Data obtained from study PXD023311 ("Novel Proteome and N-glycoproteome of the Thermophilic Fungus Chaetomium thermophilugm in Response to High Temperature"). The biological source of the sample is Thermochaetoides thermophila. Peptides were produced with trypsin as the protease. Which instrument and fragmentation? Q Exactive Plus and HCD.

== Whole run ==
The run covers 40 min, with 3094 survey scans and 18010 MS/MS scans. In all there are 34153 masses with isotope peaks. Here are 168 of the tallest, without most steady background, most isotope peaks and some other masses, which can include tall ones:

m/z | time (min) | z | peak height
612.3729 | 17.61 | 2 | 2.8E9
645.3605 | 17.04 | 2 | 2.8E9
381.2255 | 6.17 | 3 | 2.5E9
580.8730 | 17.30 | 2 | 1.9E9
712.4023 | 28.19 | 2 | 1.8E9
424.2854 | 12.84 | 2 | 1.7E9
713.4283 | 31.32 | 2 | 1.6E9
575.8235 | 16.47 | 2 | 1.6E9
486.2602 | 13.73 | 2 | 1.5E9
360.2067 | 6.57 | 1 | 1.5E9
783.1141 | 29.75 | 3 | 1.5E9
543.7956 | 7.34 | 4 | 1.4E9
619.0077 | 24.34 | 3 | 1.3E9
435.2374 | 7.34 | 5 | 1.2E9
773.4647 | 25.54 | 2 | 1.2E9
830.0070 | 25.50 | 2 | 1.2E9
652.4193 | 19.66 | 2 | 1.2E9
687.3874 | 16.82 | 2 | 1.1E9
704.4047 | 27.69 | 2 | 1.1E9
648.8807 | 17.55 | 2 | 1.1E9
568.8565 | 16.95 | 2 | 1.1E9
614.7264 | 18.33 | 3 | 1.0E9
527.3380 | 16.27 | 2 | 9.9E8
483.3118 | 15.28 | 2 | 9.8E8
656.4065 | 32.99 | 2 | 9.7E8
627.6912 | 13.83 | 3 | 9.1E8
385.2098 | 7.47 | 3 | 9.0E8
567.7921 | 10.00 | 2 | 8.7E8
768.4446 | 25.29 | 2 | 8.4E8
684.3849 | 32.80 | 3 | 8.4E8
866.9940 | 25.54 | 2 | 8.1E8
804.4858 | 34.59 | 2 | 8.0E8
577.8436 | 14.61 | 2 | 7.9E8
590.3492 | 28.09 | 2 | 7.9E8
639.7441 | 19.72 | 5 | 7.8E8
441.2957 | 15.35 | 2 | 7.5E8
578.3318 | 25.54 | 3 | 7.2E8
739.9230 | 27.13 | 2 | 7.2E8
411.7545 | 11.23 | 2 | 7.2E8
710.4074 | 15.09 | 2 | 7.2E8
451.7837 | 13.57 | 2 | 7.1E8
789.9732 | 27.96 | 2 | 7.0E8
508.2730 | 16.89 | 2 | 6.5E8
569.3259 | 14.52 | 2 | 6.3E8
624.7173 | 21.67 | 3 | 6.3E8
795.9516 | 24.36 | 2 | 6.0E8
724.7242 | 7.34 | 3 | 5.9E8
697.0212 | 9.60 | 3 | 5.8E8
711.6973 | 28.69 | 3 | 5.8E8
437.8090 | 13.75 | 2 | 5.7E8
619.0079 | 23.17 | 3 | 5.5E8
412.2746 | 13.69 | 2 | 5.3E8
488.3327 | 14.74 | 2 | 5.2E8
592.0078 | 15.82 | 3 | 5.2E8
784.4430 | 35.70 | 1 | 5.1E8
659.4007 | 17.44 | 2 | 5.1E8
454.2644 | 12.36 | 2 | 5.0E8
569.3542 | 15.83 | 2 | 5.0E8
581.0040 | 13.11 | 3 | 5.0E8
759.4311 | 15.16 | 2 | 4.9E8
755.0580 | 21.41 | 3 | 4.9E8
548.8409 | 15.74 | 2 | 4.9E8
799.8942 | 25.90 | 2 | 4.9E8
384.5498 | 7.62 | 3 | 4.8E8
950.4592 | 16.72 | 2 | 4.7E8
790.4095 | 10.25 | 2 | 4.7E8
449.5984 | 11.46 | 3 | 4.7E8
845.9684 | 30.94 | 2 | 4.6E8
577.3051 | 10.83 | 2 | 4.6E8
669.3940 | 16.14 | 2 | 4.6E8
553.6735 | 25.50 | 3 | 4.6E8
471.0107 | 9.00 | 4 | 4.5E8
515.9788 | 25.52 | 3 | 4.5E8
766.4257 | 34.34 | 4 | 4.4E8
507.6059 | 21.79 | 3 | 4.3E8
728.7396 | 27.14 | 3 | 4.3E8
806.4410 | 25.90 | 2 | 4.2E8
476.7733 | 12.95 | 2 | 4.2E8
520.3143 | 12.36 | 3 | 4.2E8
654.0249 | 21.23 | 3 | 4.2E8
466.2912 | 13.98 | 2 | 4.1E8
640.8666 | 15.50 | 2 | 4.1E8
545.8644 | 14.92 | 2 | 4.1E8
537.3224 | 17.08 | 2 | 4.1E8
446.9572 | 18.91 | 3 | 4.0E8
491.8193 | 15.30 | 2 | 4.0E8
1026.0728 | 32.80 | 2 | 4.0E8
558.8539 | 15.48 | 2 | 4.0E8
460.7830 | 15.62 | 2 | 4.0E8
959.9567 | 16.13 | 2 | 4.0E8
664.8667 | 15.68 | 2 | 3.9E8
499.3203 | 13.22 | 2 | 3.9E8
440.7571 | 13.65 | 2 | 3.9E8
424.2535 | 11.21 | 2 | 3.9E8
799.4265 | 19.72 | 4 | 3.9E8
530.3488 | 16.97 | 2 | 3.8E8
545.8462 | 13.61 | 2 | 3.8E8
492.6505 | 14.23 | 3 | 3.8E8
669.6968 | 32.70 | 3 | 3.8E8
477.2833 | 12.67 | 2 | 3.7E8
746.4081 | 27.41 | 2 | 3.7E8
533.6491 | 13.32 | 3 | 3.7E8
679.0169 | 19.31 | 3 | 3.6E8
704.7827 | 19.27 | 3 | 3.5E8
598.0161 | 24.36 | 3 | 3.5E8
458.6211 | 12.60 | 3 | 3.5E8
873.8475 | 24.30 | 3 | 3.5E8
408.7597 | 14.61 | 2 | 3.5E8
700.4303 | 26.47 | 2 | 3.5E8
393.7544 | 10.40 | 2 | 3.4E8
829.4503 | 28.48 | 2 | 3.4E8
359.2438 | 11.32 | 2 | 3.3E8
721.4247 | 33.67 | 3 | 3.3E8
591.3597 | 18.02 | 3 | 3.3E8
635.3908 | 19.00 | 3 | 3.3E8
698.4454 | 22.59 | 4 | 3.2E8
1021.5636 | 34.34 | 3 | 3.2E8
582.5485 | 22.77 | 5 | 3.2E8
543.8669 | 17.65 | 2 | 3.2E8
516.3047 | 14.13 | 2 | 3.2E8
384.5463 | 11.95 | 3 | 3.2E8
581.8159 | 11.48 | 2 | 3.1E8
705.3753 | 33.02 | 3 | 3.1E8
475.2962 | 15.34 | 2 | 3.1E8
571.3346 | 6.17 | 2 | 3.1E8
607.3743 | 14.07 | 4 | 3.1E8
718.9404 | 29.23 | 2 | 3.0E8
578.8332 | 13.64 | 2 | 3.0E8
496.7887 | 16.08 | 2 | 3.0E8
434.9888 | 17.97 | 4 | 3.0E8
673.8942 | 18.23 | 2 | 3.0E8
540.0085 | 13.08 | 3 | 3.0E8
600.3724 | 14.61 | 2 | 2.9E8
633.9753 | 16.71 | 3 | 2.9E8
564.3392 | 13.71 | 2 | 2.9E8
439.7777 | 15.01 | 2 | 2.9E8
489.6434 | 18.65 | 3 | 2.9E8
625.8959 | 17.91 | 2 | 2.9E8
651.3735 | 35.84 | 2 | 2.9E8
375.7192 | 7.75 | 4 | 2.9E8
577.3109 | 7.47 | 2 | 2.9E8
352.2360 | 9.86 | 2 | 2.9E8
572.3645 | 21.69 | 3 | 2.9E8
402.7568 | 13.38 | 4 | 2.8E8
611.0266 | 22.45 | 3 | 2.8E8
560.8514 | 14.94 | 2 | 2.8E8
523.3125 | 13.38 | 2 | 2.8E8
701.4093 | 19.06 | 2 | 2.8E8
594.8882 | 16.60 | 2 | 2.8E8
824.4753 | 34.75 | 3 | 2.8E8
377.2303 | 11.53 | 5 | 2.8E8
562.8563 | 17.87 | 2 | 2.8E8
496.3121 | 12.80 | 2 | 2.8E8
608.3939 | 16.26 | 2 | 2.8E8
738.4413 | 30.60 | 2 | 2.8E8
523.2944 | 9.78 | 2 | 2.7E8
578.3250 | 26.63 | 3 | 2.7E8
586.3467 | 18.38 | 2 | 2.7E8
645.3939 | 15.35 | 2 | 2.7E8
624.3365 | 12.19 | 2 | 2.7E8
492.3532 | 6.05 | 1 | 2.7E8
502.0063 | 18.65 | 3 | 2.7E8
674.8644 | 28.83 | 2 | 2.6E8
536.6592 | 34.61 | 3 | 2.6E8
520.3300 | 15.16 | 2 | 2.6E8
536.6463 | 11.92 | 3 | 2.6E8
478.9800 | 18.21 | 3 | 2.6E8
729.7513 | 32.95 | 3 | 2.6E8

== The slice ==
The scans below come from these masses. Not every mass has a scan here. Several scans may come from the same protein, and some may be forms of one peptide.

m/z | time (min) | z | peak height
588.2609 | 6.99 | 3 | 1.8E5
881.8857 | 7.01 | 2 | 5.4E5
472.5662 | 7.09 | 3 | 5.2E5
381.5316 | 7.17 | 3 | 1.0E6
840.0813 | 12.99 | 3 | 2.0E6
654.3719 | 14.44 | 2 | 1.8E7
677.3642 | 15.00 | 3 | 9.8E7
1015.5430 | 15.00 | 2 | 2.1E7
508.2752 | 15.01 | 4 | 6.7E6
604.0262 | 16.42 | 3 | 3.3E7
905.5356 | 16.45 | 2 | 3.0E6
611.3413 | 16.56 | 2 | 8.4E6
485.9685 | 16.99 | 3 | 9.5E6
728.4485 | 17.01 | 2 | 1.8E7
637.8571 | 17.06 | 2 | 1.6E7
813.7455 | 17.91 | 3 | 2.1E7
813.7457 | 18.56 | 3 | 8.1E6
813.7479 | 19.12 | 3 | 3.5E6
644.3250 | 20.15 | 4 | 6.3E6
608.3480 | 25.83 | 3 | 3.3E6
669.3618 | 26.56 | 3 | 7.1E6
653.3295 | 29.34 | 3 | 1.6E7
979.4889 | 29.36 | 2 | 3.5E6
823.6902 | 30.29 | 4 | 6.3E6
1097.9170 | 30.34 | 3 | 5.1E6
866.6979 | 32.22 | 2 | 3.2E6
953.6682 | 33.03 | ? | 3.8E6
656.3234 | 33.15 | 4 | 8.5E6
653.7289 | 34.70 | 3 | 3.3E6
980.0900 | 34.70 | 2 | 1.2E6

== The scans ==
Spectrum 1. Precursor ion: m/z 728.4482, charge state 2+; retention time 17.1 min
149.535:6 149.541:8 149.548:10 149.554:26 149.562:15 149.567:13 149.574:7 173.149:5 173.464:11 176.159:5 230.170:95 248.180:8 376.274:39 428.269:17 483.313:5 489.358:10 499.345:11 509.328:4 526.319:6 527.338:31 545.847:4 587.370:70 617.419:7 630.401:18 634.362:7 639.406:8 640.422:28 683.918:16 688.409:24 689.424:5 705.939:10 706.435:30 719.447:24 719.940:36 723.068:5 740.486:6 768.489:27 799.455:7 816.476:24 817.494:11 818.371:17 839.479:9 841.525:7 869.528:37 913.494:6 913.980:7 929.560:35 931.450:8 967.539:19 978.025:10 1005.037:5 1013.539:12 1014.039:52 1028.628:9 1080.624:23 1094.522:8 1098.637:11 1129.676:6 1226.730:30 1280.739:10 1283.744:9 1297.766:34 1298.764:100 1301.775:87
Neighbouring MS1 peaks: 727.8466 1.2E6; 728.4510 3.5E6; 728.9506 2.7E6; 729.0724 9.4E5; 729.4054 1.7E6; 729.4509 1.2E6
Interpreted peaks:
- y1 +K[+229.1629], 376.274
- y3 +PN, 587.370
- y5 +QT, 816.476
- y6 +L, 929.560
- y7 +V, 1028.628
- y8 +T, 1129.676
- b2 +[+229.1629]-PT, 428.269
- b3 +V, 527.338
- b4 +L, 640.422
- b6 +QT, 869.528
- b8 +PN, 1080.624
- y5-NH3, 799.455
- b3-H2O, 509.328
- a3, 499.345
- p-H2O²⁺, 719.447
- p-NH3²⁺, 719.940
- intact tag, 230.170
Possible identities:
#1 [+229.1629]-PTVLQTPNK[+229.1629] (prob. 0.99)
Source protein: Acyl-CoA dehydrogenase-like protein (CTHT_0063350, G0SED4, Chaetomium thermophilum)

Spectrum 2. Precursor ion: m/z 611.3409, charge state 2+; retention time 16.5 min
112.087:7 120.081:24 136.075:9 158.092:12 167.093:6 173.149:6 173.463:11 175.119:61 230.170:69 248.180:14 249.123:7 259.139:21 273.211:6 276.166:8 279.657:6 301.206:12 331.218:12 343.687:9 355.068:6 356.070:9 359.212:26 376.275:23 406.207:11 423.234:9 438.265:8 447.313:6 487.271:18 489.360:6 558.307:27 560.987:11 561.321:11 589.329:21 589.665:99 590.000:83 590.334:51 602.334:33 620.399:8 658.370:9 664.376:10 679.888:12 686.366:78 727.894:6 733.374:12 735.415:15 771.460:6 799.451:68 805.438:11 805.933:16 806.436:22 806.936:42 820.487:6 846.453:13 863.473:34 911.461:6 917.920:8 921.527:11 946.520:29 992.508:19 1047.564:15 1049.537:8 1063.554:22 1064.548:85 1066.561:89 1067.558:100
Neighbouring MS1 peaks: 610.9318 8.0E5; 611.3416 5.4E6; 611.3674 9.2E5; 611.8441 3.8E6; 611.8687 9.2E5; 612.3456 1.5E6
Interpreted peaks:
- y1 +R, 175.119
- y2 +T, 276.166
- y3 +F, 423.234
- y5 +QL, 664.376
- y6 +A, 735.415
- y7 +Q, 863.473
- b1 +[+229.1629]-E, 359.212
- b2 +Q, 487.271
- b3 +A, 558.307
- b4 +Q, 686.366
- b5 +L, 799.451
- b6 +F, 946.520
- b7 +T, 1047.564
- y1-NH3, 158.092
- y2-NH3, 259.139
- y3-NH3, 406.207
- y7-NH3, 846.453
- a1, 331.218
- a4, 658.370
- a5, 771.460
- p-H2O²⁺, 602.334
- imm. R-NH3, 112.087
- imm. F, 120.081
- intact tag, 230.170
Possible identities:
#1 [+229.1629]-EQAQLFTR (prob. 0.99)
Source protein: Uncharacterized protein (CTHT_0023390, G0S4S8, Chaetomium thermophilum)

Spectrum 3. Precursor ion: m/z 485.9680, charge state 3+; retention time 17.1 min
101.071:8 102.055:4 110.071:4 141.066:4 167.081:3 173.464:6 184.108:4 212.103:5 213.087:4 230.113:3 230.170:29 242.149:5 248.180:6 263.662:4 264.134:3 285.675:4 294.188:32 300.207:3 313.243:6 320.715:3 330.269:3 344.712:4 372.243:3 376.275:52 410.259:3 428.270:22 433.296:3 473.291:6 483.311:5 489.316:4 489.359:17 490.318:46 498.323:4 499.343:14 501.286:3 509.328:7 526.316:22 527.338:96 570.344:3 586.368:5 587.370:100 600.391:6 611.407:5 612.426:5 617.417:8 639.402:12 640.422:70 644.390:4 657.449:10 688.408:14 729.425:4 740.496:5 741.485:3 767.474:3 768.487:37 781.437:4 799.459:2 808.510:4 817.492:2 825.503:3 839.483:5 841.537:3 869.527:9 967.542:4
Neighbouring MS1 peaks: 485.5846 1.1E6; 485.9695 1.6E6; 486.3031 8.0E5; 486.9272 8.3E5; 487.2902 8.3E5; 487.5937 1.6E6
The same neutral mass as scan 1, in a different charge state and at about the same time. Shared peaks include scan 1's b2, b3, b4, b6, y1 and y3.
Interpreted peaks:
- y1 +K[+229.1629], 376.275
- y2 +N, 490.318
- y3 +P, 587.370
- y3²⁺, 294.188
- y4²⁺ +T, 344.712
- b2 +[+229.1629]-PT, 428.270
- b3 +V, 527.338
- b4 +L, 640.422
- b5 +Q, 768.487
- b6 +T, 869.527
- y2-NH3, 473.291
- y3-NH3, 570.344
- y3-NH3²⁺, 285.675
- b2-H2O, 410.259
- b3-H2O, 509.328
- a3, 499.343
- a4, 612.426
- a6, 841.537
- internal PN-CO, 184.108
- internal PN, 212.103
- internal QT, 230.113
- internal LQ, 242.149
- imm. Q, 101.071
- intact tag, 230.170
Possible identities:
#1 [+229.1629]-PTVLQTPNK[+229.1629] (prob. 0.99)
Source protein: Acyl-CoA dehydrogenase-like protein (CTHT_0063350, G0SED4, Chaetomium thermophilum)

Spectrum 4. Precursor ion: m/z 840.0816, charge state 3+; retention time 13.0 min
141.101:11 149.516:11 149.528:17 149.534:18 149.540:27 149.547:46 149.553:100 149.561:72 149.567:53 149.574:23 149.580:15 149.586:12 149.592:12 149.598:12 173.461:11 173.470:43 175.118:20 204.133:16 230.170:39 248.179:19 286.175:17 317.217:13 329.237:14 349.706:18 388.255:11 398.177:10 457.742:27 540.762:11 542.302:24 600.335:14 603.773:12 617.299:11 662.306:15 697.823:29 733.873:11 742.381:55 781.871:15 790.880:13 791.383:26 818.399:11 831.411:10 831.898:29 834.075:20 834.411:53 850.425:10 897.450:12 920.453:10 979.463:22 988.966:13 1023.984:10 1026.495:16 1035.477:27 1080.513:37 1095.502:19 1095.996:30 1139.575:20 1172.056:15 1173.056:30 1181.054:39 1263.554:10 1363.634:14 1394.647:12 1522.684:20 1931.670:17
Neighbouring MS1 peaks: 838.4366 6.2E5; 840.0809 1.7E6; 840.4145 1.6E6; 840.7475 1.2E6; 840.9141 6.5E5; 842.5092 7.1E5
Interpreted peaks:
- y1 +R, 175.118
- y5, 542.302
- y6²⁺ +R, 349.706
- y8²⁺ +SE, 457.742
- y14²⁺, 742.381
- y22²⁺, 1095.502
- b1 +[+229.1629]-V, 329.237
- b8, 920.453
- b9 +D, 1035.477
- b12 +NGG, 1263.554
- b18²⁺, 988.966
- y8-NH3, 897.450
- y9-NH3, 1026.495
- y10-NH3, 1139.575
- y14-NH3²⁺, 733.873
- y15-H2O²⁺, 790.880
- y15-NH3²⁺, 791.383
- p-H2O³⁺, 834.075
- p-NH3³⁺, 834.411
- intact tag, 230.170
- y22²⁺ iso1, 1095.996
Possible identities:
#1 [+229.1629]-VGSGSSSEDNGGVLESERPGVNR (prob. 0.90)
Source protein: U6 snRNA phosphodiesterase (USB1, G0SCV8, Chaetomium thermophilum)

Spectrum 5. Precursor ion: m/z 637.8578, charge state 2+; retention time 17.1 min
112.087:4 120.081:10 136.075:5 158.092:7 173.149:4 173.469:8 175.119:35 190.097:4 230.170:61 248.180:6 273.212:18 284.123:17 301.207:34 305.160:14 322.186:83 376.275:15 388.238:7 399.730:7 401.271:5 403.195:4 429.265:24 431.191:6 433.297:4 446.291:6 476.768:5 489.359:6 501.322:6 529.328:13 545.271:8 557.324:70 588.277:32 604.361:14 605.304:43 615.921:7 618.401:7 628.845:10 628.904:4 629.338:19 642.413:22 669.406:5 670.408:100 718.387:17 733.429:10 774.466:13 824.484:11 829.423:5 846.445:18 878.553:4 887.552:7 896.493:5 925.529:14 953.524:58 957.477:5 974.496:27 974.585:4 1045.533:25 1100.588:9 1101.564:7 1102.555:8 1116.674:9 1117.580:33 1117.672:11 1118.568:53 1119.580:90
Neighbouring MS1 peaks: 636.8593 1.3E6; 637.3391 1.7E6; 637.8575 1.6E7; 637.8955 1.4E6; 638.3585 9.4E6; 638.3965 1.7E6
Interpreted peaks:
- y1 +R, 175.119
- y2 +F, 322.186
- y5 +PGE, 605.304
- y6 +L, 718.387
- y7 +Q, 846.445
- y8 +Q, 974.496
- b1 +[+229.1629]-A, 301.207
- b2 +Q, 429.265
- b3 +Q, 557.324
- b4 +L, 670.408
- b6 +PG, 824.484
- b7 +E, 953.524
- b8 +F, 1100.588
- y1-NH3, 158.092
- y2-NH3, 305.160
- y5-NH3, 588.277
- y7-NH3, 829.423
- y8-NH3, 957.477
- a1, 273.212
- a2, 401.271
- a3, 529.328
- a4, 642.413
- a7, 925.529
- p-H2O²⁺, 628.845
- p-NH3²⁺, 629.338
- internal PGE, 284.123
- internal PGEF, 431.191
- imm. R-NH3, 112.087
- imm. F, 120.081
- intact tag, 230.170
Possible identities:
#1 [+229.1629]-AQQLPGEFR (prob. 0.99)
Source protein: Eukaryotic translation initiation factor 5-like protein (CTHT_0024540, G0S5E7, Chaetomium thermophilum)
Another precursor seems to contribute: [+229.1629]-ASLGLGNGK[+229.1629]/2 at m/z 637.89, with y1 376.275, b2 388.238, y2 433.297, b3 501.322, y4 604.361, y6 774.466, y7 887.552, y8 974.585

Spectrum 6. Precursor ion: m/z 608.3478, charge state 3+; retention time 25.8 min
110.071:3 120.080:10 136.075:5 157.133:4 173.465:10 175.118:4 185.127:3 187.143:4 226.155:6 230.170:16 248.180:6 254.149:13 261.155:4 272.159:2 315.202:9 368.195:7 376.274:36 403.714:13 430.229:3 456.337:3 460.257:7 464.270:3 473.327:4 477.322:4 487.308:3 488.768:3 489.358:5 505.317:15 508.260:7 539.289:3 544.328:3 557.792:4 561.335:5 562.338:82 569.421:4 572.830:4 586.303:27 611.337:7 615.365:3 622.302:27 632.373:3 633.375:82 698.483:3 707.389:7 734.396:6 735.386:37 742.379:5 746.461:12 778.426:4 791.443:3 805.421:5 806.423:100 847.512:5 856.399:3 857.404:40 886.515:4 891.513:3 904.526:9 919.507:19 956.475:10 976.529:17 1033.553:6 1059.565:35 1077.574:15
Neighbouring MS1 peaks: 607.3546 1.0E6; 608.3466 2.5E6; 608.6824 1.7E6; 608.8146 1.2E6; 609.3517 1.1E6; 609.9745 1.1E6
Interpreted peaks:
- y1 +K[+229.1629], 376.274
- y2 +E, 505.317
- y3 +G, 562.338
- y4 +A, 633.375
- y5 +I, 746.461
- y6 +T, 847.512
- y7 +G, 904.526
- b2 +[+229.1629]-YN[+0.9840], 508.260
- b3 +N, 622.302
- b4 +L, 735.386
- b5 +A, 806.423
- b6 +I, 919.507
- b7 +G, 976.529
- b8 +T, 1077.574
- y2-H2O, 487.308
- y3-H2O, 544.328
- y4-H2O, 615.365
- y7-H2O, 886.515
- y12-NH3²⁺, 707.389
- b8-H2O, 1059.565
- a5, 778.426
- a6, 891.513
- internal LA-CO, 157.133
- internal LA, 185.127
- internal IGT-H2O, 254.149
- internal IGT, 272.159
- imm. Y, 136.075
- intact tag, 230.170
Possible identities:
#1 [+229.1629]-YN[+0.9840]NLAIGTIAGEK[+229.1629] (prob. 0.95)
Source protein: Acyl-CoA dehydrogenase-like protein (CTHT_0063350, G0SED4, Chaetomium thermophilum)

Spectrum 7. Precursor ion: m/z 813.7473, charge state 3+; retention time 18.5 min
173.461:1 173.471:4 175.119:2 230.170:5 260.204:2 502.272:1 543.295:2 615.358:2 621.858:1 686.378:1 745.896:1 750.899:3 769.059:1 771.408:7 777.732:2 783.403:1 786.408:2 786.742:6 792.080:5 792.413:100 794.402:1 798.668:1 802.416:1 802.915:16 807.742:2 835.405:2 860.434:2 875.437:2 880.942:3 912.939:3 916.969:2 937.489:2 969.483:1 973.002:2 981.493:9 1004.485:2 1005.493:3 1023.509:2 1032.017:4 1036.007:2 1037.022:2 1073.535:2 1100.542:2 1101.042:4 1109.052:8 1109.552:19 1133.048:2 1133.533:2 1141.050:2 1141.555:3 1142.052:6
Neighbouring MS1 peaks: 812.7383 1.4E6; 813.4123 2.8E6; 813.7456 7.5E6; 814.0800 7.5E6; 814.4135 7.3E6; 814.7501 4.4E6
Interpreted peaks:
- y1 +R, 175.119
- y5, 502.272
- y6 +L, 615.358
- y8 +ME, 875.437
- y9 +E, 1004.485
- y10 +E, 1133.533
- y11²⁺ +K[+229.1629], 745.896
- y12²⁺ +N, 802.915
- y13²⁺ +N[+0.9840], 860.434
- y14²⁺ +I, 916.969
- y15²⁺ +E, 981.493
- y16²⁺ +T, 1032.017
- b5, 835.405
- b11²⁺, 912.939
- b12²⁺ +L, 969.483
- b16²⁺, 1133.048
- y12-NH3²⁺, 794.402
- y16-NH3²⁺, 1023.509
- b3-CH4SO, 543.295
- b5-CH4SO, 771.408
- p-CH4SO³⁺, 792.413
- p-H2O³⁺, 807.742
- intact tag, 230.170
- y9 iso1, 1005.493
Possible identities:
#1 [+229.1629]-M[+15.9949]TEIN[+0.9840]NK[+229.1629]EEMELAQAGR (prob. 0.98)
Source protein: AB hydrolase-1 domain-containing protein (CTHT_0024670, G0S5L4, Chaetomium thermophilum)

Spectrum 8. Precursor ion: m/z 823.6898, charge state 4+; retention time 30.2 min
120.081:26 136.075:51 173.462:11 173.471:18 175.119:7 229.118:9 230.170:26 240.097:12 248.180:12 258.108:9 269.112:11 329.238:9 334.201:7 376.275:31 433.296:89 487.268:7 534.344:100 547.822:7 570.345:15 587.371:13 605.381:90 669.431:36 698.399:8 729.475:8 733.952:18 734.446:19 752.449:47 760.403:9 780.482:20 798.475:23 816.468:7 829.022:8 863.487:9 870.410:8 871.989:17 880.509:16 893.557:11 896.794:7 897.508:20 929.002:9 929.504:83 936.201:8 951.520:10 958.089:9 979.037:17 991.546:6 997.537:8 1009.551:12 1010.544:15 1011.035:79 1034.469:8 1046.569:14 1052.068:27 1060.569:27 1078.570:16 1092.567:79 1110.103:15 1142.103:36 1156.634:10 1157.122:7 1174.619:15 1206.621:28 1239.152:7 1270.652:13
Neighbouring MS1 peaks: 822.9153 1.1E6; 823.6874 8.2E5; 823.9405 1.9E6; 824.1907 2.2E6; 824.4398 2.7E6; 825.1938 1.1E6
Interpreted peaks:
- y1 +K[+229.1629], 376.275
- y2 +G, 433.296
- y3 +T, 534.344
- y4 +A, 605.381
- y5 +F, 752.449
- y6 +Q, 880.509
- y7 +E, 1009.551
- b1 +[+229.1629]-V, 329.238
- b4 +GPS, 570.345
- b6 +PL, 780.482
- b7 +L, 893.557
- b9²⁺ +SK[+229.1629], 669.431
- b10²⁺ +E, 733.952
- b11²⁺ +E, 798.475
- b12²⁺ +M[+15.9949], 871.989
- b13²⁺ +D, 929.504
- b14²⁺ +Y, 1011.035
- b15²⁺ +Y, 1092.567
- b16²⁺ +V, 1142.103
- b17²⁺ +E, 1206.621
- b18²⁺ +Q, 1270.652
- y4-H2O, 587.371
- y5-H2O, 734.446
- y6-NH3, 863.487
- y7-H2O, 991.546
- internal VE, 229.118
- internal EQ-H2O, 240.097
- internal EQ, 258.108
- imm. F, 120.081
- imm. Y, 136.075
- intact tag, 230.170
Possible identities:
#1 [+229.1629]-VGPSPLLSK[+229.1629]EEM[+15.9949]DYYVEQFATGK[+229.1629] (prob. 0.99)
Source protein: AB hydrolase-1 domain-containing protein (CTHT_0024670, G0S5L4, Chaetomium thermophilum)

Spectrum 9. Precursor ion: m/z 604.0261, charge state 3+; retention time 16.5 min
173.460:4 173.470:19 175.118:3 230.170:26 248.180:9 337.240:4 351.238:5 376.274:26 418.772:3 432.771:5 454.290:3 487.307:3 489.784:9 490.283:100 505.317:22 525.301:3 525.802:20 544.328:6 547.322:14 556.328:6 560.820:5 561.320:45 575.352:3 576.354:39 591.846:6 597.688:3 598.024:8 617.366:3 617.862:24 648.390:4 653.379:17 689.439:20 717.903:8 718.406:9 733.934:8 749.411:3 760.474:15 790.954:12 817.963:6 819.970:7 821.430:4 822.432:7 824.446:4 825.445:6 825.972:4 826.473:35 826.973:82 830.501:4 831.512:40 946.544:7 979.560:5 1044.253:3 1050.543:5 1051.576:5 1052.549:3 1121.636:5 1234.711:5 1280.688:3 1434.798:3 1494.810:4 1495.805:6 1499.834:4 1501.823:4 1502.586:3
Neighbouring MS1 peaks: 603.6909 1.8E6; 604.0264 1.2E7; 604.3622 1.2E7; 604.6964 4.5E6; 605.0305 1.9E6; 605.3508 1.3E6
Interpreted peaks:
- y1 +K[+229.1629], 376.274
- y2 +E, 505.317
- y3 +A, 576.354
- y4 +L, 689.439
- y5 +A, 760.474
- y6 +A, 831.512
- y7 +D, 946.544
- y9²⁺ +K[+229.1629]Y, 733.934
- b2²⁺ +[+229.1629]-NK[+229.1629], 351.238
- b3²⁺ +Y, 432.771
- b4 +D, 979.560
- b4²⁺, 490.283
- b5²⁺ +A, 525.802
- b6 +A, 1121.636
- b6²⁺, 561.320
- b7 +L, 1234.711
- b7²⁺, 617.862
- b8²⁺ +A, 653.379
- b9 +E, 1434.798
- b9²⁺, 717.903
- y2-H2O, 487.307
- p-H2O³⁺, 598.024
- intact tag, 230.170
- b9²⁺ iso1, 718.406
Possible identities:
#1 [+229.1629]-NK[+229.1629]YDAALAEK[+229.1629] (prob. 0.99)
Source protein: Phosphoribosylglycinamide formyltransferase (CTHT_0069060, G0SH82, Chaetomium thermophilum)

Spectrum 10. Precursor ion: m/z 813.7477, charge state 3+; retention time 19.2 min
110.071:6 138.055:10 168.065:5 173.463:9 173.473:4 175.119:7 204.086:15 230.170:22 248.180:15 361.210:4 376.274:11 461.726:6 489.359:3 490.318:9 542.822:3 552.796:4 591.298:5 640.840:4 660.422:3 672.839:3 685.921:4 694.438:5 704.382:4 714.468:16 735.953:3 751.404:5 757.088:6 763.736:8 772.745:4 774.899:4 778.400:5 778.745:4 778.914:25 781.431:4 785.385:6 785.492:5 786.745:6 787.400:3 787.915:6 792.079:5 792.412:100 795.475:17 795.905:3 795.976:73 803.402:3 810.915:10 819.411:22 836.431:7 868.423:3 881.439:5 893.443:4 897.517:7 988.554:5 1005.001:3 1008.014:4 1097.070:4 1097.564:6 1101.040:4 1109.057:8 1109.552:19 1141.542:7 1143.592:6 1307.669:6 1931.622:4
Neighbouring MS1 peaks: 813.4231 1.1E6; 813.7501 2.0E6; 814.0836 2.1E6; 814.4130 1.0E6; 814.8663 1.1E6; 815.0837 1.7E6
Interpreted peaks:
- y1 +R, 175.119
- y12²⁺, 810.915
- y13²⁺ +N[+0.9840], 868.423
- b1 +[+229.1629]-M, 361.210
- b3 +TE, 591.298
- b4 +I, 704.382
- b5 +N[+0.9840], 819.411
- b9²⁺, 774.899
- b13²⁺, 1005.001
- y12-CH4SO²⁺, 778.914
- y13-CH4SO²⁺, 836.431
- p-CH4SO³⁺, 792.412
- intact tag, 230.170
Possible identities:
#1 [+229.1629]-MTEIN[+0.9840]NK[+229.1629]EEM[+15.9949]ELAQAGR (prob. 0.70)
#2 something else (prob. 0.30)
Source protein: AB hydrolase-1 domain-containing protein (CTHT_0024670, G0S5L4, Chaetomium thermophilum), if the peptide is right

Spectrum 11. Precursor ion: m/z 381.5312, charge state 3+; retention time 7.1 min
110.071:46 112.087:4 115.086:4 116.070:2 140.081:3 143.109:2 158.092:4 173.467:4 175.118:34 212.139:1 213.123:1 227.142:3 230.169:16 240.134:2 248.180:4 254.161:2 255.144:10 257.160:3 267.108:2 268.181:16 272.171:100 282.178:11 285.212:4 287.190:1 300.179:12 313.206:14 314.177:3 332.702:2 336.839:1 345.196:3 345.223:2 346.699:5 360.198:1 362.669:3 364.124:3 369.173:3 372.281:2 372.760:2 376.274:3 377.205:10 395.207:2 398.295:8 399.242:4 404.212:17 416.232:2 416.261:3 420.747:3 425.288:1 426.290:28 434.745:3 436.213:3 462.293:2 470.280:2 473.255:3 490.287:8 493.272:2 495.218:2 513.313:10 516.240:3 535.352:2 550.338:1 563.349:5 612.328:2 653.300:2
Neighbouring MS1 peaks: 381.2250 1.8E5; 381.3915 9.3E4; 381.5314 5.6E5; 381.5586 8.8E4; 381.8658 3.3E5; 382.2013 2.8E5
Interpreted peaks:
- y1 +R, 175.118
- y2 +P, 272.171
- y4 +ED, 516.240
- y5 +H, 653.300
- b1 +[+229.1629]-M[+15.9949], 377.205
- b2 +L, 490.287
- b3²⁺ +H, 314.177
- b5²⁺ +ED, 436.213
- y1-NH3, 158.092
- y2-H2O, 254.161
- y2-NH3, 255.144
- b2-CH4SO, 426.290
- b3-CH4SO, 563.349
- a2, 462.293
- p-CH4SO³⁺, 360.198
- internal HE, 267.108
- internal LHED, 495.218
- imm. H, 110.071
- imm. R-NH3, 112.087
- intact tag, 230.169
Possible identities:
#1 [+229.1629]-M[+15.9949]LHEDPR (prob. 0.99)
Source protein: WD40 repeat-containing protein (CTHT_0069670, G0SHD8, Chaetomium thermophilum)
Another precursor seems to contribute: [+229.1629]-DAGRPAAVR/3 at m/z 381.22, with y3 345.223, b2 416.232, y4 416.261, b3 473.255, y5 513.313

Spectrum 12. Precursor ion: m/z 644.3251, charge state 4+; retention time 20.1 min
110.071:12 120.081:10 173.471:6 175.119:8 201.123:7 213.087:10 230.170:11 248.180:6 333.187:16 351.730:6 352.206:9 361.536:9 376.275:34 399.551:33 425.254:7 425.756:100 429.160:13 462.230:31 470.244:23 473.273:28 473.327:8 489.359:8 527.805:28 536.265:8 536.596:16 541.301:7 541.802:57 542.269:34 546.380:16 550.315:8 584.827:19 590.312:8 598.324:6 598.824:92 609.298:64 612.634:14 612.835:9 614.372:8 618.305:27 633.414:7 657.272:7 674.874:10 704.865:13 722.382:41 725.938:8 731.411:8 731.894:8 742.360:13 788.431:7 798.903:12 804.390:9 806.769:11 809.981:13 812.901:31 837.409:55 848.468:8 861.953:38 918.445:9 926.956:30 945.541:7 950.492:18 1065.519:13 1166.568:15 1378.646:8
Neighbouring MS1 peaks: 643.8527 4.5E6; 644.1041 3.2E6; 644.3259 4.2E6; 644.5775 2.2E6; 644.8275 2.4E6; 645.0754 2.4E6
Interpreted peaks:
- y1 +R, 175.119
- y3 +SA, 333.187
- y4 +E, 462.230
- y5 +F, 609.298
- y6 +L, 722.382
- y7 +D, 837.409
- y8 +L, 950.492
- y9 +D, 1065.519
- y10 +T, 1166.568
- y12 +PD, 1378.646
- b2²⁺ +[+229.1629]-K[+229.1629]D, 351.730
- b4 +EN, 945.541
- b4²⁺, 473.273
- b5²⁺ +H, 541.802
- b5³⁺, 361.536
- b6²⁺ +N, 598.824
- b6³⁺, 399.551
- b8²⁺ +PD, 704.865
- b8³⁺, 470.244
- b10²⁺ +TD, 812.901
- b10³⁺, 542.269
- b12²⁺ +LD, 926.956
- b12³⁺, 618.305
- b6-NH3²⁺, 590.312
- b10-NH3²⁺, 804.390
- b12-NH3²⁺, 918.445
- internal PD, 213.087
- internal PDTD, 429.160
- internal PDTDLD, 657.272
- imm. H, 110.071
- imm. F, 120.081
- intact tag, 230.170
Possible identities:
#1 [+229.1629]-K[+229.1629]DENHNPDTDLDLFESAR (prob. 0.99)
Source protein: Uncharacterized protein (CTHT_0070440, G0SHL3, Chaetomium thermophilum)

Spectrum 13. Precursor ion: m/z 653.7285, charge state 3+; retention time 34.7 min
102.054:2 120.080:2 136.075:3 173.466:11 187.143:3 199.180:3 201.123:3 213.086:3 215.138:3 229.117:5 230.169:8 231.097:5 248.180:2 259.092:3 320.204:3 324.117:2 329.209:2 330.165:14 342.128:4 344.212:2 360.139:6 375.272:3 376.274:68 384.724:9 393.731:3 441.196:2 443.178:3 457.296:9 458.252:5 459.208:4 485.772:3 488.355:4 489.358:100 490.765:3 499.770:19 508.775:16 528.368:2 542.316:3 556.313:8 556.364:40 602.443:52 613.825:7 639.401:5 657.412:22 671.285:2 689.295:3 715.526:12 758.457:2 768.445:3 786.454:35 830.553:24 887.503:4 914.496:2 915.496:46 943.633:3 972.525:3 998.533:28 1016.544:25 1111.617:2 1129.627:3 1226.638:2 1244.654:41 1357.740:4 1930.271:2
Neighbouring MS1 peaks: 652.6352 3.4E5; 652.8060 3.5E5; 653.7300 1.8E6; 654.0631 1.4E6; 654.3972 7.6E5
Interpreted peaks:
- y1 +K[+229.1629], 376.274
- y2 +I, 489.358
- y3 +L, 602.443
- y4 +L, 715.526
- y5 +D, 830.553
- y6 +L, 943.633
- b1 +[+229.1629]-N, 344.212
- b2 +L, 457.296
- b3 +V, 556.364
- b4 +T, 657.412
- b5 +E, 786.454
- b6 +E, 915.496
- b7 +T, 1016.544
- b8 +L, 1129.627
- b9 +D, 1244.654
- b10 +L, 1357.740
- b4-H2O, 639.401
- b5-H2O, 768.445
- b7-H2O, 998.533
- b8-H2O, 1111.617
- b9-H2O, 1226.638
- a3, 528.368
- a5, 758.457
- a6, 887.503
- internal TL-CO, 187.143
- internal VT, 201.123
- internal TE-H2O, 213.086
- internal TL, 215.138
- internal LD, 229.117
- internal TE, 231.097
- internal EE, 259.092
- internal VTE, 330.165
- internal TEE-H2O, 342.128
- internal TEE, 360.139
- internal VTEE, 459.208
- imm. E, 102.054
- intact tag, 230.169
Possible identities:
#1 [+229.1629]-NLVTEETLDLLIK[+229.1629] (prob. 0.99)
Source protein: Glucose-6-phosphate isomerase (CTHT_0035120, G0S6P5, Chaetomium thermophilum)

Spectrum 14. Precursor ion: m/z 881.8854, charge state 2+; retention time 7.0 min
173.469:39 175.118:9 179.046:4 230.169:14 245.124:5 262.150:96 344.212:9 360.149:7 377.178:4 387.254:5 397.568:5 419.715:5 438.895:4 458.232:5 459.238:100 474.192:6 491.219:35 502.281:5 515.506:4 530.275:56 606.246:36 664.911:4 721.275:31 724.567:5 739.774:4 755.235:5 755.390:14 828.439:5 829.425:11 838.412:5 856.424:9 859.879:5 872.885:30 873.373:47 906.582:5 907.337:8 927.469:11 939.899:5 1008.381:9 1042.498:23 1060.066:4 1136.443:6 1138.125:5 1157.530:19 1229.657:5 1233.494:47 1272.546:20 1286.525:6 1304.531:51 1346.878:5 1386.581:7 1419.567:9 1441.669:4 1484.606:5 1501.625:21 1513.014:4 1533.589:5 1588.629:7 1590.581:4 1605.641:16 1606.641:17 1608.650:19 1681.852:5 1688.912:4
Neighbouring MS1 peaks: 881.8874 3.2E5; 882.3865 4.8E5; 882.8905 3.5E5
Interpreted peaks:
- y1 +R, 175.118
- y2 +S, 262.150
- y3 +D, 377.178
- y4 +N, 491.219
- y5 +D, 606.246
- y6 +D, 721.275
- y8 +AD, 907.337
- y9 +T, 1008.381
- y10 +Q, 1136.443
- y11 +P, 1233.494
- y12 +A, 1304.531
- y13 +D, 1419.567
- b1 +[+229.1629]-N, 344.212
- b2 +D, 459.238
- b3 +A, 530.275
- b5 +PQ, 755.390
- b6 +T, 856.424
- b7 +A, 927.469
- b8 +D, 1042.498
- b9 +D, 1157.530
- b10 +D, 1272.546
- b11 +N, 1386.581
- b12 +D, 1501.625
- y2-NH3, 245.124
- y3-NH3, 360.149
- y4-NH3, 474.192
- y12-H2O, 1286.525
- b12-NH3, 1484.606
- a3, 502.281
- a6, 828.439
- p-H2O²⁺, 872.885
- p-NH3²⁺, 873.373
- intact tag, 230.169
Possible identities:
#1 [+229.1629]-NDAPQTADDDNDSR (prob. 0.99)
Source protein: E3 ubiquitin ligase complex SCF subunit (CTHT_0027110, G0S6W5, Chaetomium thermophilum)

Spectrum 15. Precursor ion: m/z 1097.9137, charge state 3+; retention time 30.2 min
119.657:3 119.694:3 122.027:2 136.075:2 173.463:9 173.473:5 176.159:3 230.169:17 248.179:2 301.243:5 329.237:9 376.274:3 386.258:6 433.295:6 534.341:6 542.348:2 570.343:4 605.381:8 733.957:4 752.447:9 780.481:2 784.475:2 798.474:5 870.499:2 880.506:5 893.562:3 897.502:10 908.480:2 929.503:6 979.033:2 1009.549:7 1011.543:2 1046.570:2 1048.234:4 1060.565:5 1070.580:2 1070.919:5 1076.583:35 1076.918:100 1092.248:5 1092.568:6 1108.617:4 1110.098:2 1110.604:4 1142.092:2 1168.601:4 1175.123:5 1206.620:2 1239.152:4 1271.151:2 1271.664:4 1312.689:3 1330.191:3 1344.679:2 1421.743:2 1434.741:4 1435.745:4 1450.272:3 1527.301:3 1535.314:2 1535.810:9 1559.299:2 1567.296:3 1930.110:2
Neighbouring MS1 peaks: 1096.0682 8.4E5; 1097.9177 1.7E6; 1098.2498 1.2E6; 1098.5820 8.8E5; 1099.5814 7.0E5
The same neutral mass as scan 8, in a different charge state and at about the same time. Shared peaks include that scan's b17²⁺, y1, y2, y3, y4, y5, y6 and y7.
Interpreted peaks:
- y1 +K[+229.1629], 376.274
- y2 +G, 433.295
- y3 +T, 534.341
- y4 +A, 605.381
- y5 +F, 752.447
- y6 +Q, 880.506
- y7 +E, 1009.549
- y8 +V, 1108.617
- y10 +YY, 1434.741
- b1 +[+229.1629]-V, 329.237
- b2 +G, 386.258
- b4 +PS, 570.343
- b6 +PL, 780.481
- b7 +L, 893.562
- b10²⁺ +SK[+229.1629]E, 733.957
- b11²⁺ +E, 798.474
- b13²⁺ +M[+15.9949]D, 929.503
- b15²⁺ +YY, 1092.568
- b16²⁺ +V, 1142.092
- b17²⁺ +E, 1206.620
- a1, 301.243
- a4, 542.348
- p-CH4SO³⁺, 1076.583
- p-NH3³⁺, 1092.248
- imm. Y, 136.075
- intact tag, 230.169
- p-CH4SO³⁺ iso1, 1076.918
- y10 iso1, 1435.745
Possible identities:
#1 [+229.1629]-VGPSPLLSK[+229.1629]EEM[+15.9949]DYYVEQFATGK[+229.1629] (prob. 0.99)
Source protein: AB hydrolase-1 domain-containing protein (CTHT_0024670, G0S5L4, Chaetomium thermophilum)

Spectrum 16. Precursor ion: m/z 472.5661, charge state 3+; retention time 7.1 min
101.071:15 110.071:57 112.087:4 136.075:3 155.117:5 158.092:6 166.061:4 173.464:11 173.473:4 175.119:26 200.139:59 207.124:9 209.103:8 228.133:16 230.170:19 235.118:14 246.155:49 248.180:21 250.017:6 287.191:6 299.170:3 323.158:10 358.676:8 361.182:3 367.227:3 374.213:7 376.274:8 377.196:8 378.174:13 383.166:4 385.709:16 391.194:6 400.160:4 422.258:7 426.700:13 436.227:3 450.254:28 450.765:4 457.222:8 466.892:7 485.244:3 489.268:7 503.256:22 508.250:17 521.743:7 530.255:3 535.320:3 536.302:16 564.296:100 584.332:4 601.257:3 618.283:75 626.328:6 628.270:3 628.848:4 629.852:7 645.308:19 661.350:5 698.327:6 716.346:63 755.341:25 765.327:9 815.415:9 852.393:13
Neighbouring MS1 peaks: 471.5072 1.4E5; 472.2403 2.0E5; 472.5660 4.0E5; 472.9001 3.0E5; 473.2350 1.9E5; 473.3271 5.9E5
Interpreted peaks:
- y1 +R, 175.119
- y2 +A, 246.155
- y3 +Q, 374.213
- y4 +E, 503.256
- y5 +D, 618.283
- y6 +H, 755.341
- y6²⁺, 378.174
- y7 +P, 852.393
- y7²⁺, 426.700
- b1 +[+229.1629]-G, 287.191
- b2 +Y, 450.254
- b3 +N, 564.296
- b4 +P, 661.350
- b6²⁺ +HD, 457.222
- b7²⁺ +E, 521.743
- y1-NH3, 158.092
- y4-H2O, 485.244
- y5-NH3, 601.257
- b5-NH3²⁺, 391.194
- a2, 422.258
- a3, 536.302
- p-NH3³⁺, 466.892
- internal PH-CO, 207.124
- internal PH, 235.118
- imm. Q, 101.071
- imm. H, 110.071
- imm. R-NH3, 112.087
- imm. Y, 136.075
- intact tag, 230.170
Possible identities:
#1 [+229.1629]-GYNPHDEQAR (prob. 0.99)
Source protein: Spindle pole body component (CTHT_0029590, G0S8E4, Chaetomium thermophilum)

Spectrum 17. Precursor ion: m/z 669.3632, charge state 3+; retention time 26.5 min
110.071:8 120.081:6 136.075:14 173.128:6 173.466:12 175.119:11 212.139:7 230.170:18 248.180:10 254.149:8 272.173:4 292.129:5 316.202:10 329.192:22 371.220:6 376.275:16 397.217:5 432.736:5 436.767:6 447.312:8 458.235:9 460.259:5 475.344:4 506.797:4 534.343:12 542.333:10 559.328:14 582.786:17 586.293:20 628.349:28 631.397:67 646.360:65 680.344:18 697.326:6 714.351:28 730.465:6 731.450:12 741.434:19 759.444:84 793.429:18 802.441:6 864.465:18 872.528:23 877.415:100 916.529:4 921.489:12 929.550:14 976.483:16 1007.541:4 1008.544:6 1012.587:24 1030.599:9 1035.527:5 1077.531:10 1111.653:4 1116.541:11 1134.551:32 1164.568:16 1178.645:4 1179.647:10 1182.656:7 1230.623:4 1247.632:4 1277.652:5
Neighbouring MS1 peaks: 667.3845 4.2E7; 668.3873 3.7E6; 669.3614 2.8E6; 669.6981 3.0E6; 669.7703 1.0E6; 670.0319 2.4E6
Interpreted peaks:
- y1 +R, 175.119
- y2 +P, 272.173
- y3 +G, 329.192
- y4 +E, 458.235
- y5 +Q, 586.293
- y6 +Q, 714.351
- y7 +Y, 877.415
- y8 +V, 976.483
- y9 +T, 1077.531
- y10 +G, 1134.551
- y11 +L, 1247.632
- b2 +[+229.1629]-ET, 460.259
- b3 +V, 559.328
- b4 +S, 646.360
- b5 +I, 759.444
- b6 +L, 872.528
- b7 +G, 929.550
- b8 +T, 1030.599
- y6-NH3, 697.326
- y10-H2O, 1116.541
- b4-H2O, 628.349
- b5-H2O, 741.434
- b8-H2O, 1012.587
- b9-H2O, 1111.653
- a5, 731.450
- internal YQ, 292.129
- imm. Y, 136.075
- intact tag, 230.170
Possible identities:
#1 [+229.1629]-ETVSILGTVYQQEGPR (prob. 0.99)
Source protein: Mitochondrial carrier protein rim2-like protein (CTHT_0011570, G0S0X4, Chaetomium thermophilum)

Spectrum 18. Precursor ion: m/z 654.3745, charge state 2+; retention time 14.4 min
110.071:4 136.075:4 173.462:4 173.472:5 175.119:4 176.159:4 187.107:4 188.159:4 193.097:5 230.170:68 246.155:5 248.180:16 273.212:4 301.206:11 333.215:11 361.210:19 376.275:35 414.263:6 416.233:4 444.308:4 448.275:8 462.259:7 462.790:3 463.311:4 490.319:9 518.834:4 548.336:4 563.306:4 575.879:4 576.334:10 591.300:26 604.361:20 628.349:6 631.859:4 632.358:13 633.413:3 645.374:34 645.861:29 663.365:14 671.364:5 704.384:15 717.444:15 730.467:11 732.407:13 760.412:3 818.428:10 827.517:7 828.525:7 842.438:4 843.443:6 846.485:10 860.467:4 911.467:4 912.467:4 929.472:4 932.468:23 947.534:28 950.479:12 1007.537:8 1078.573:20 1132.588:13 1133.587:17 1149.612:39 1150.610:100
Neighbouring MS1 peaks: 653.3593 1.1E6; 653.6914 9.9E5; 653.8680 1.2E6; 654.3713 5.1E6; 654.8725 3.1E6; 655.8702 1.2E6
Interpreted peaks:
- y1 +K[+229.1629], 376.275
- y2 +N, 490.319
- y3 +N, 604.361
- y4 +I, 717.444
- y5 +E, 846.485
- y6 +T, 947.534
- b1 +[+229.1629]-M, 361.210
- b2 +T, 462.259
- b3 +E, 591.300
- b4 +I, 704.384
- b5 +N, 818.428
- b6 +N, 932.468
- a1, 333.215
- a3, 563.306
- p-NH3²⁺, 645.861
- intact tag, 230.170
Possible identities:
#1 [+229.1629]-MTEINNK[+229.1629] (prob. 0.99)
Source protein: AB hydrolase-1 domain-containing protein (CTHT_0024670, G0S5L4, Chaetomium thermophilum)

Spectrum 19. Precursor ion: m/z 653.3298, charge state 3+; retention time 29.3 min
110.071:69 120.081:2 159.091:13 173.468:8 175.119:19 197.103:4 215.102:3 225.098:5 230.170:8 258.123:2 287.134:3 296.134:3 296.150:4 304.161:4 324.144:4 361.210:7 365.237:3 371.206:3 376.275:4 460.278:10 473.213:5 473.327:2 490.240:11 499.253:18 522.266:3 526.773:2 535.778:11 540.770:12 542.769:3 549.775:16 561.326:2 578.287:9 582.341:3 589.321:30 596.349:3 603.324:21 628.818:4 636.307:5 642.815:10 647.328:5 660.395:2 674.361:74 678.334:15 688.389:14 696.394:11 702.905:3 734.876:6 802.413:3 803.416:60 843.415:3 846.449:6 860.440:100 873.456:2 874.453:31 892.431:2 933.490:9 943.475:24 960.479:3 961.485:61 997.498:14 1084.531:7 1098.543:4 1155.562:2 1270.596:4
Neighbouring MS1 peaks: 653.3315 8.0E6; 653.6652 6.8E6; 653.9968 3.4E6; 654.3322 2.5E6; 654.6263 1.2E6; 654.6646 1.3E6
Interpreted peaks:
- y1 +R, 175.119
- y2 +E, 304.161
- y3 +W, 490.240
- y4 +L, 603.324
- y5 +A, 674.361
- y6 +W, 860.440
- y7 +H, 997.498
- y7²⁺, 499.253
- y8 +S, 1084.531
- y8²⁺, 542.769
- y9 +A, 1155.562
- y9²⁺, 578.287
- y10 +D, 1270.596
- b1 +[+229.1629]-M, 361.210
- b2 +V, 460.278
- b3 +E, 589.321
- b4 +V, 688.389
- b5 +D, 803.416
- b6 +A, 874.453
- b7 +S, 961.485
- b8 +H, 1098.543
- b8²⁺, 549.775
- b9²⁺ +W, 642.815
- b10²⁺ +A, 678.334
- b11²⁺ +L, 734.876
- b13²⁺ +WE, 892.431
- y2-NH3, 287.134
- y3-NH3, 473.213
- y6-NH3, 843.415
- b7-H2O, 943.475
- b8-H2O²⁺, 540.770
- a3, 561.326
- a4, 660.395
- a7, 933.490
- p-H2O³⁺, 647.328
- internal SH-CO, 197.103
- internal VD, 215.102
- internal SH, 225.098
- internal WA, 258.123
- internal ASH, 296.134
- internal HW-CO, 296.150
- internal HW, 324.144
- internal WAL, 371.206
- imm. H, 110.071
- imm. W, 159.091
- intact tag, 230.170
Possible identities:
#1 [+229.1629]-MVEVDASHWALWER (prob. 0.99)
Source protein: AB hydrolase-1 domain-containing protein (CTHT_0024670, G0S5L4, Chaetomium thermophilum)

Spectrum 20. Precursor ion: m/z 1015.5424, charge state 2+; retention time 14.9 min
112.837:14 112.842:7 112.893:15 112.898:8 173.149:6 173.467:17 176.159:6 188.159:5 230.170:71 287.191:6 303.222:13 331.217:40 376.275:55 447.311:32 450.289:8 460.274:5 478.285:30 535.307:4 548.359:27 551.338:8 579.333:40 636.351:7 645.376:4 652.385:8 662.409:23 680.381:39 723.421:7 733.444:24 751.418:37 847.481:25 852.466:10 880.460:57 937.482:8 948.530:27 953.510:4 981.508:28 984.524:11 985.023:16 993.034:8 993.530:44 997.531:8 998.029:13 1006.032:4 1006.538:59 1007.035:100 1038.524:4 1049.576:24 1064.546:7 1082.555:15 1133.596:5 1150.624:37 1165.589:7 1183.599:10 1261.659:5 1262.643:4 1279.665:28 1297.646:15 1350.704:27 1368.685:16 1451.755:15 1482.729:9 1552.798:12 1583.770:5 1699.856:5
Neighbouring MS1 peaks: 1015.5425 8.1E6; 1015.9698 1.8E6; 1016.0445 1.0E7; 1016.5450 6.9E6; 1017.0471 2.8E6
Interpreted peaks:
- y1 +K[+229.1629], 376.275
- y2 +A, 447.311
- y3 +T, 548.359
- y4 +N, 662.409
- y5 +A, 733.444
- y6 +N, 847.481
- y7 +T, 948.530
- y8 +T, 1049.576
- y9 +T, 1150.624
- y10 +E, 1279.665
- y11 +A, 1350.704
- y12 +T, 1451.755
- y13 +T, 1552.798
- y14 +F, 1699.856
- b1 +[+229.1629]-T, 331.217
- b2 +F, 478.285
- b3 +T, 579.333
- b4 +T, 680.381
- b5 +A, 751.418
- b6 +E, 880.460
- b7 +T, 981.508
- b8 +T, 1082.555
- b9 +T, 1183.599
- b10 +N, 1297.646
- b11 +A, 1368.685
- b12 +N, 1482.729
- b13 +T, 1583.770
- y4-NH3, 645.376
- y9-NH3, 1133.596
- y10-H2O, 1261.659
- y10-NH3, 1262.643
- b2-H2O, 460.274
- b8-H2O, 1064.546
- b9-H2O, 1165.589
- a1, 303.222
- a2, 450.289
- a3, 551.338
- a4, 652.385
- a5, 723.421
- a6, 852.466
- a7, 953.510
- p-H2O²⁺, 1006.538
- p-NH3²⁺, 1007.035
- intact tag, 230.170
Possible identities:
#1 [+229.1629]-TFTTAETTTNANTAK[+229.1629] (prob. 0.99)
Source protein: Glucose-6-phosphate isomerase (CTHT_0035120, G0S6P5, Chaetomium thermophilum)

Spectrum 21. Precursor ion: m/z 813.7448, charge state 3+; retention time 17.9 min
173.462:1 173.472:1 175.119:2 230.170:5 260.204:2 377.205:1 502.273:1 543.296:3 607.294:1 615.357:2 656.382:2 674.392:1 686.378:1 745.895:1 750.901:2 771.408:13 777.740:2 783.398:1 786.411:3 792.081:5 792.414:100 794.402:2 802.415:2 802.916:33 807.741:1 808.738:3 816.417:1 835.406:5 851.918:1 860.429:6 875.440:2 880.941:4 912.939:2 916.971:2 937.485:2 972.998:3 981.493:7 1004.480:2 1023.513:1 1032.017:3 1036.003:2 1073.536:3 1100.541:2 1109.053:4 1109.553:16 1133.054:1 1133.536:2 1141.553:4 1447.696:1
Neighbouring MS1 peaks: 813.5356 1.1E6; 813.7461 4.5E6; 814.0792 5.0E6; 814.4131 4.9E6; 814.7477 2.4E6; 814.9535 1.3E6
The same precursor as scan 7. The peaks in common include that scan's y8, y9, y11²⁺, y12²⁺, y13²⁺, y14²⁺, y15²⁺ and y16²⁺.
Interpreted peaks:
- y1 +R, 175.119
- y5, 502.273
- y6 +L, 615.357
- y8 +ME, 875.440
- y9 +E, 1004.480
- y11²⁺ +K[+229.1629]E, 745.895
- y12²⁺ +N, 802.916
- y13²⁺ +N[+0.9840], 860.429
- y14²⁺ +I, 916.971
- y15²⁺ +E, 981.493
- y16²⁺ +T, 1032.017
- b1 +[+229.1629]-M[+15.9949], 377.205
- b3 +TE, 607.294
- b5 +IN[+0.9840], 835.406
- b11²⁺, 912.939
- b16²⁺, 1133.054
- y12-NH3²⁺, 794.402
- y13-NH3²⁺, 851.918
- b3-CH4SO, 543.296
- b4-CH4SO, 656.382
- b5-CH4SO, 771.408
- p-CH4SO³⁺, 792.414
- p-H2O³⁺, 807.741
- intact tag, 230.170
Possible identities:
#1 [+229.1629]-M[+15.9949]TEIN[+0.9840]NK[+229.1629]EEMELAQAGR (prob. 0.99)
Source protein: AB hydrolase-1 domain-containing protein (CTHT_0024670, G0S5L4, Chaetomium thermophilum)

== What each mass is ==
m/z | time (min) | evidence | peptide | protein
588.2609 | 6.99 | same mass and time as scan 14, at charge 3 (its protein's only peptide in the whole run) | [+229.1629]-NDAPQTADDDNDSR | E3 ubiquitin ligase complex SCF subunit (G0S6W5) (rests on one peptide)
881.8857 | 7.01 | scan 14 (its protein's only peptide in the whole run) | [+229.1629]-NDAPQTADDDNDSR | E3 ubiquitin ligase complex SCF subunit (G0S6W5) (rests on one peptide)
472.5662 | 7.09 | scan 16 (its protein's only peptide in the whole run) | [+229.1629]-GYNPHDEQAR | Spindle pole body component (G0S8E4) (rests on one peptide)
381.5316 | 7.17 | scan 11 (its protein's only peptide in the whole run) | [+229.1629]-M[+15.9949]LHEDPR | WD40 repeat-containing protein (G0SHD8) (rests on one peptide)
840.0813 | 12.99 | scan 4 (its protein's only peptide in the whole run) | [+229.1629]-VGSGSSSEDNGGVLESERPGVNR | USB1 (rests on one peptide)
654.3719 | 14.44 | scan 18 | [+229.1629]-MTEINNK[+229.1629] | AB hydrolase-1 domain-containing protein (G0S5L4)
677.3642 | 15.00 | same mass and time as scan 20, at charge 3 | [+229.1629]-TFTTAETTTNANTAK[+229.1629] | Glucose-6-phosphate isomerase (G0S6P5)
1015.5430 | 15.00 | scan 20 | [+229.1629]-TFTTAETTTNANTAK[+229.1629] | Glucose-6-phosphate isomerase (G0S6P5)
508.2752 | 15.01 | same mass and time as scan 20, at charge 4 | [+229.1629]-TFTTAETTTNANTAK[+229.1629] | Glucose-6-phosphate isomerase (G0S6P5)
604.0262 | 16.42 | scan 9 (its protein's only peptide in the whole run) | [+229.1629]-NK[+229.1629]YDAALAEK[+229.1629] | Phosphoribosylglycinamide formyltransferase (G0SH82) (rests on one peptide)
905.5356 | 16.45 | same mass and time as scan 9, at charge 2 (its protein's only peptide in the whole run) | [+229.1629]-NK[+229.1629]YDAALAEK[+229.1629] | Phosphoribosylglycinamide formyltransferase (G0SH82) (rests on one peptide)
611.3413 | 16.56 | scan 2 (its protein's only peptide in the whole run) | [+229.1629]-EQAQLFTR | Uncharacterized protein (G0S4S8) (rests on one peptide)
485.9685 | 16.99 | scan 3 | [+229.1629]-PTVLQTPNK[+229.1629] | Acyl-CoA dehydrogenase-like protein (G0SED4)
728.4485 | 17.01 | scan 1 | [+229.1629]-PTVLQTPNK[+229.1629] | Acyl-CoA dehydrogenase-like protein (G0SED4)
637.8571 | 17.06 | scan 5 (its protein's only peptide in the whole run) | [+229.1629]-AQQLPGEFR | Eukaryotic translation initiation factor 5-like protein (G0S5E7) (rests on one peptide)
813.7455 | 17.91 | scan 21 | [+229.1629]-M[+15.9949]TEIN[+0.9840]NK[+229.1629]EEMELAQAGR | AB hydrolase-1 domain-containing protein (G0S5L4)
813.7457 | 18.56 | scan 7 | [+229.1629]-M[+15.9949]TEIN[+0.9840]NK[+229.1629]EEMELAQAGR | AB hydrolase-1 domain-containing protein (G0S5L4)
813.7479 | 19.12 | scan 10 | [+229.1629]-MTEIN[+0.9840]NK[+229.1629]EEM[+15.9949]ELAQAGR (uncertain) | AB hydrolase-1 domain-containing protein (G0S5L4), if the peptide is right
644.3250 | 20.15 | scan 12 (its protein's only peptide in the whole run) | [+229.1629]-K[+229.1629]DENHNPDTDLDLFESAR | Uncharacterized protein (G0SHL3) (rests on one peptide)
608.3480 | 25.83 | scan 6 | [+229.1629]-YN[+0.9840]NLAIGTIAGEK[+229.1629] | Acyl-CoA dehydrogenase-like protein (G0SED4)
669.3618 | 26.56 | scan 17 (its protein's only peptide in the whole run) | [+229.1629]-ETVSILGTVYQQEGPR | Mitochondrial carrier protein rim2-like protein (G0S0X4) (rests on one peptide)
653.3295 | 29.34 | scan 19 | [+229.1629]-MVEVDASHWALWER | AB hydrolase-1 domain-containing protein (G0S5L4)
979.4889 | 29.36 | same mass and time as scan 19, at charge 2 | [+229.1629]-MVEVDASHWALWER | AB hydrolase-1 domain-containing protein (G0S5L4)
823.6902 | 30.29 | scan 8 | [+229.1629]-VGPSPLLSK[+229.1629]EEM[+15.9949]DYYVEQFATGK[+229.1629] | AB hydrolase-1 domain-containing protein (G0S5L4)
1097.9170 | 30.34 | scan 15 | [+229.1629]-VGPSPLLSK[+229.1629]EEM[+15.9949]DYYVEQFATGK[+229.1629] | AB hydrolase-1 domain-containing protein (G0S5L4)
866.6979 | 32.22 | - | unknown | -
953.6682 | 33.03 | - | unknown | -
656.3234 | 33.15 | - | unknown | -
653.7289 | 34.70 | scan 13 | [+229.1629]-NLVTEETLDLLIK[+229.1629] | Glucose-6-phosphate isomerase (G0S6P5)
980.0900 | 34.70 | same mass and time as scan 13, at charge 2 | [+229.1629]-NLVTEETLDLLIK[+229.1629] | Glucose-6-phosphate isomerase (G0S6P5)

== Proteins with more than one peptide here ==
- Scans 1, 3 and 6: 2 peptides of Acyl-CoA dehydrogenase-like protein (CTHT_0063350, G0SED4, Chaetomium thermophilum). These scans cover residues 2-10 and 75-87 of its 519 residues.
- Scans 7, 8, 15, 18, 19 and 21: 4 peptides of AB hydrolase-1 domain-containing protein (CTHT_0024670, G0S5L4, Chaetomium thermophilum). These scans cover residues 304-326, 338-354 and 389-402 of its 428 residues. Scan 10 may belong here too.
- Scans 13 and 20: 2 peptides of Glucose-6-phosphate isomerase (CTHT_0035120, G0S6P5, Chaetomium thermophilum). These scans cover residues 66-78 and 223-237 of its 562 residues.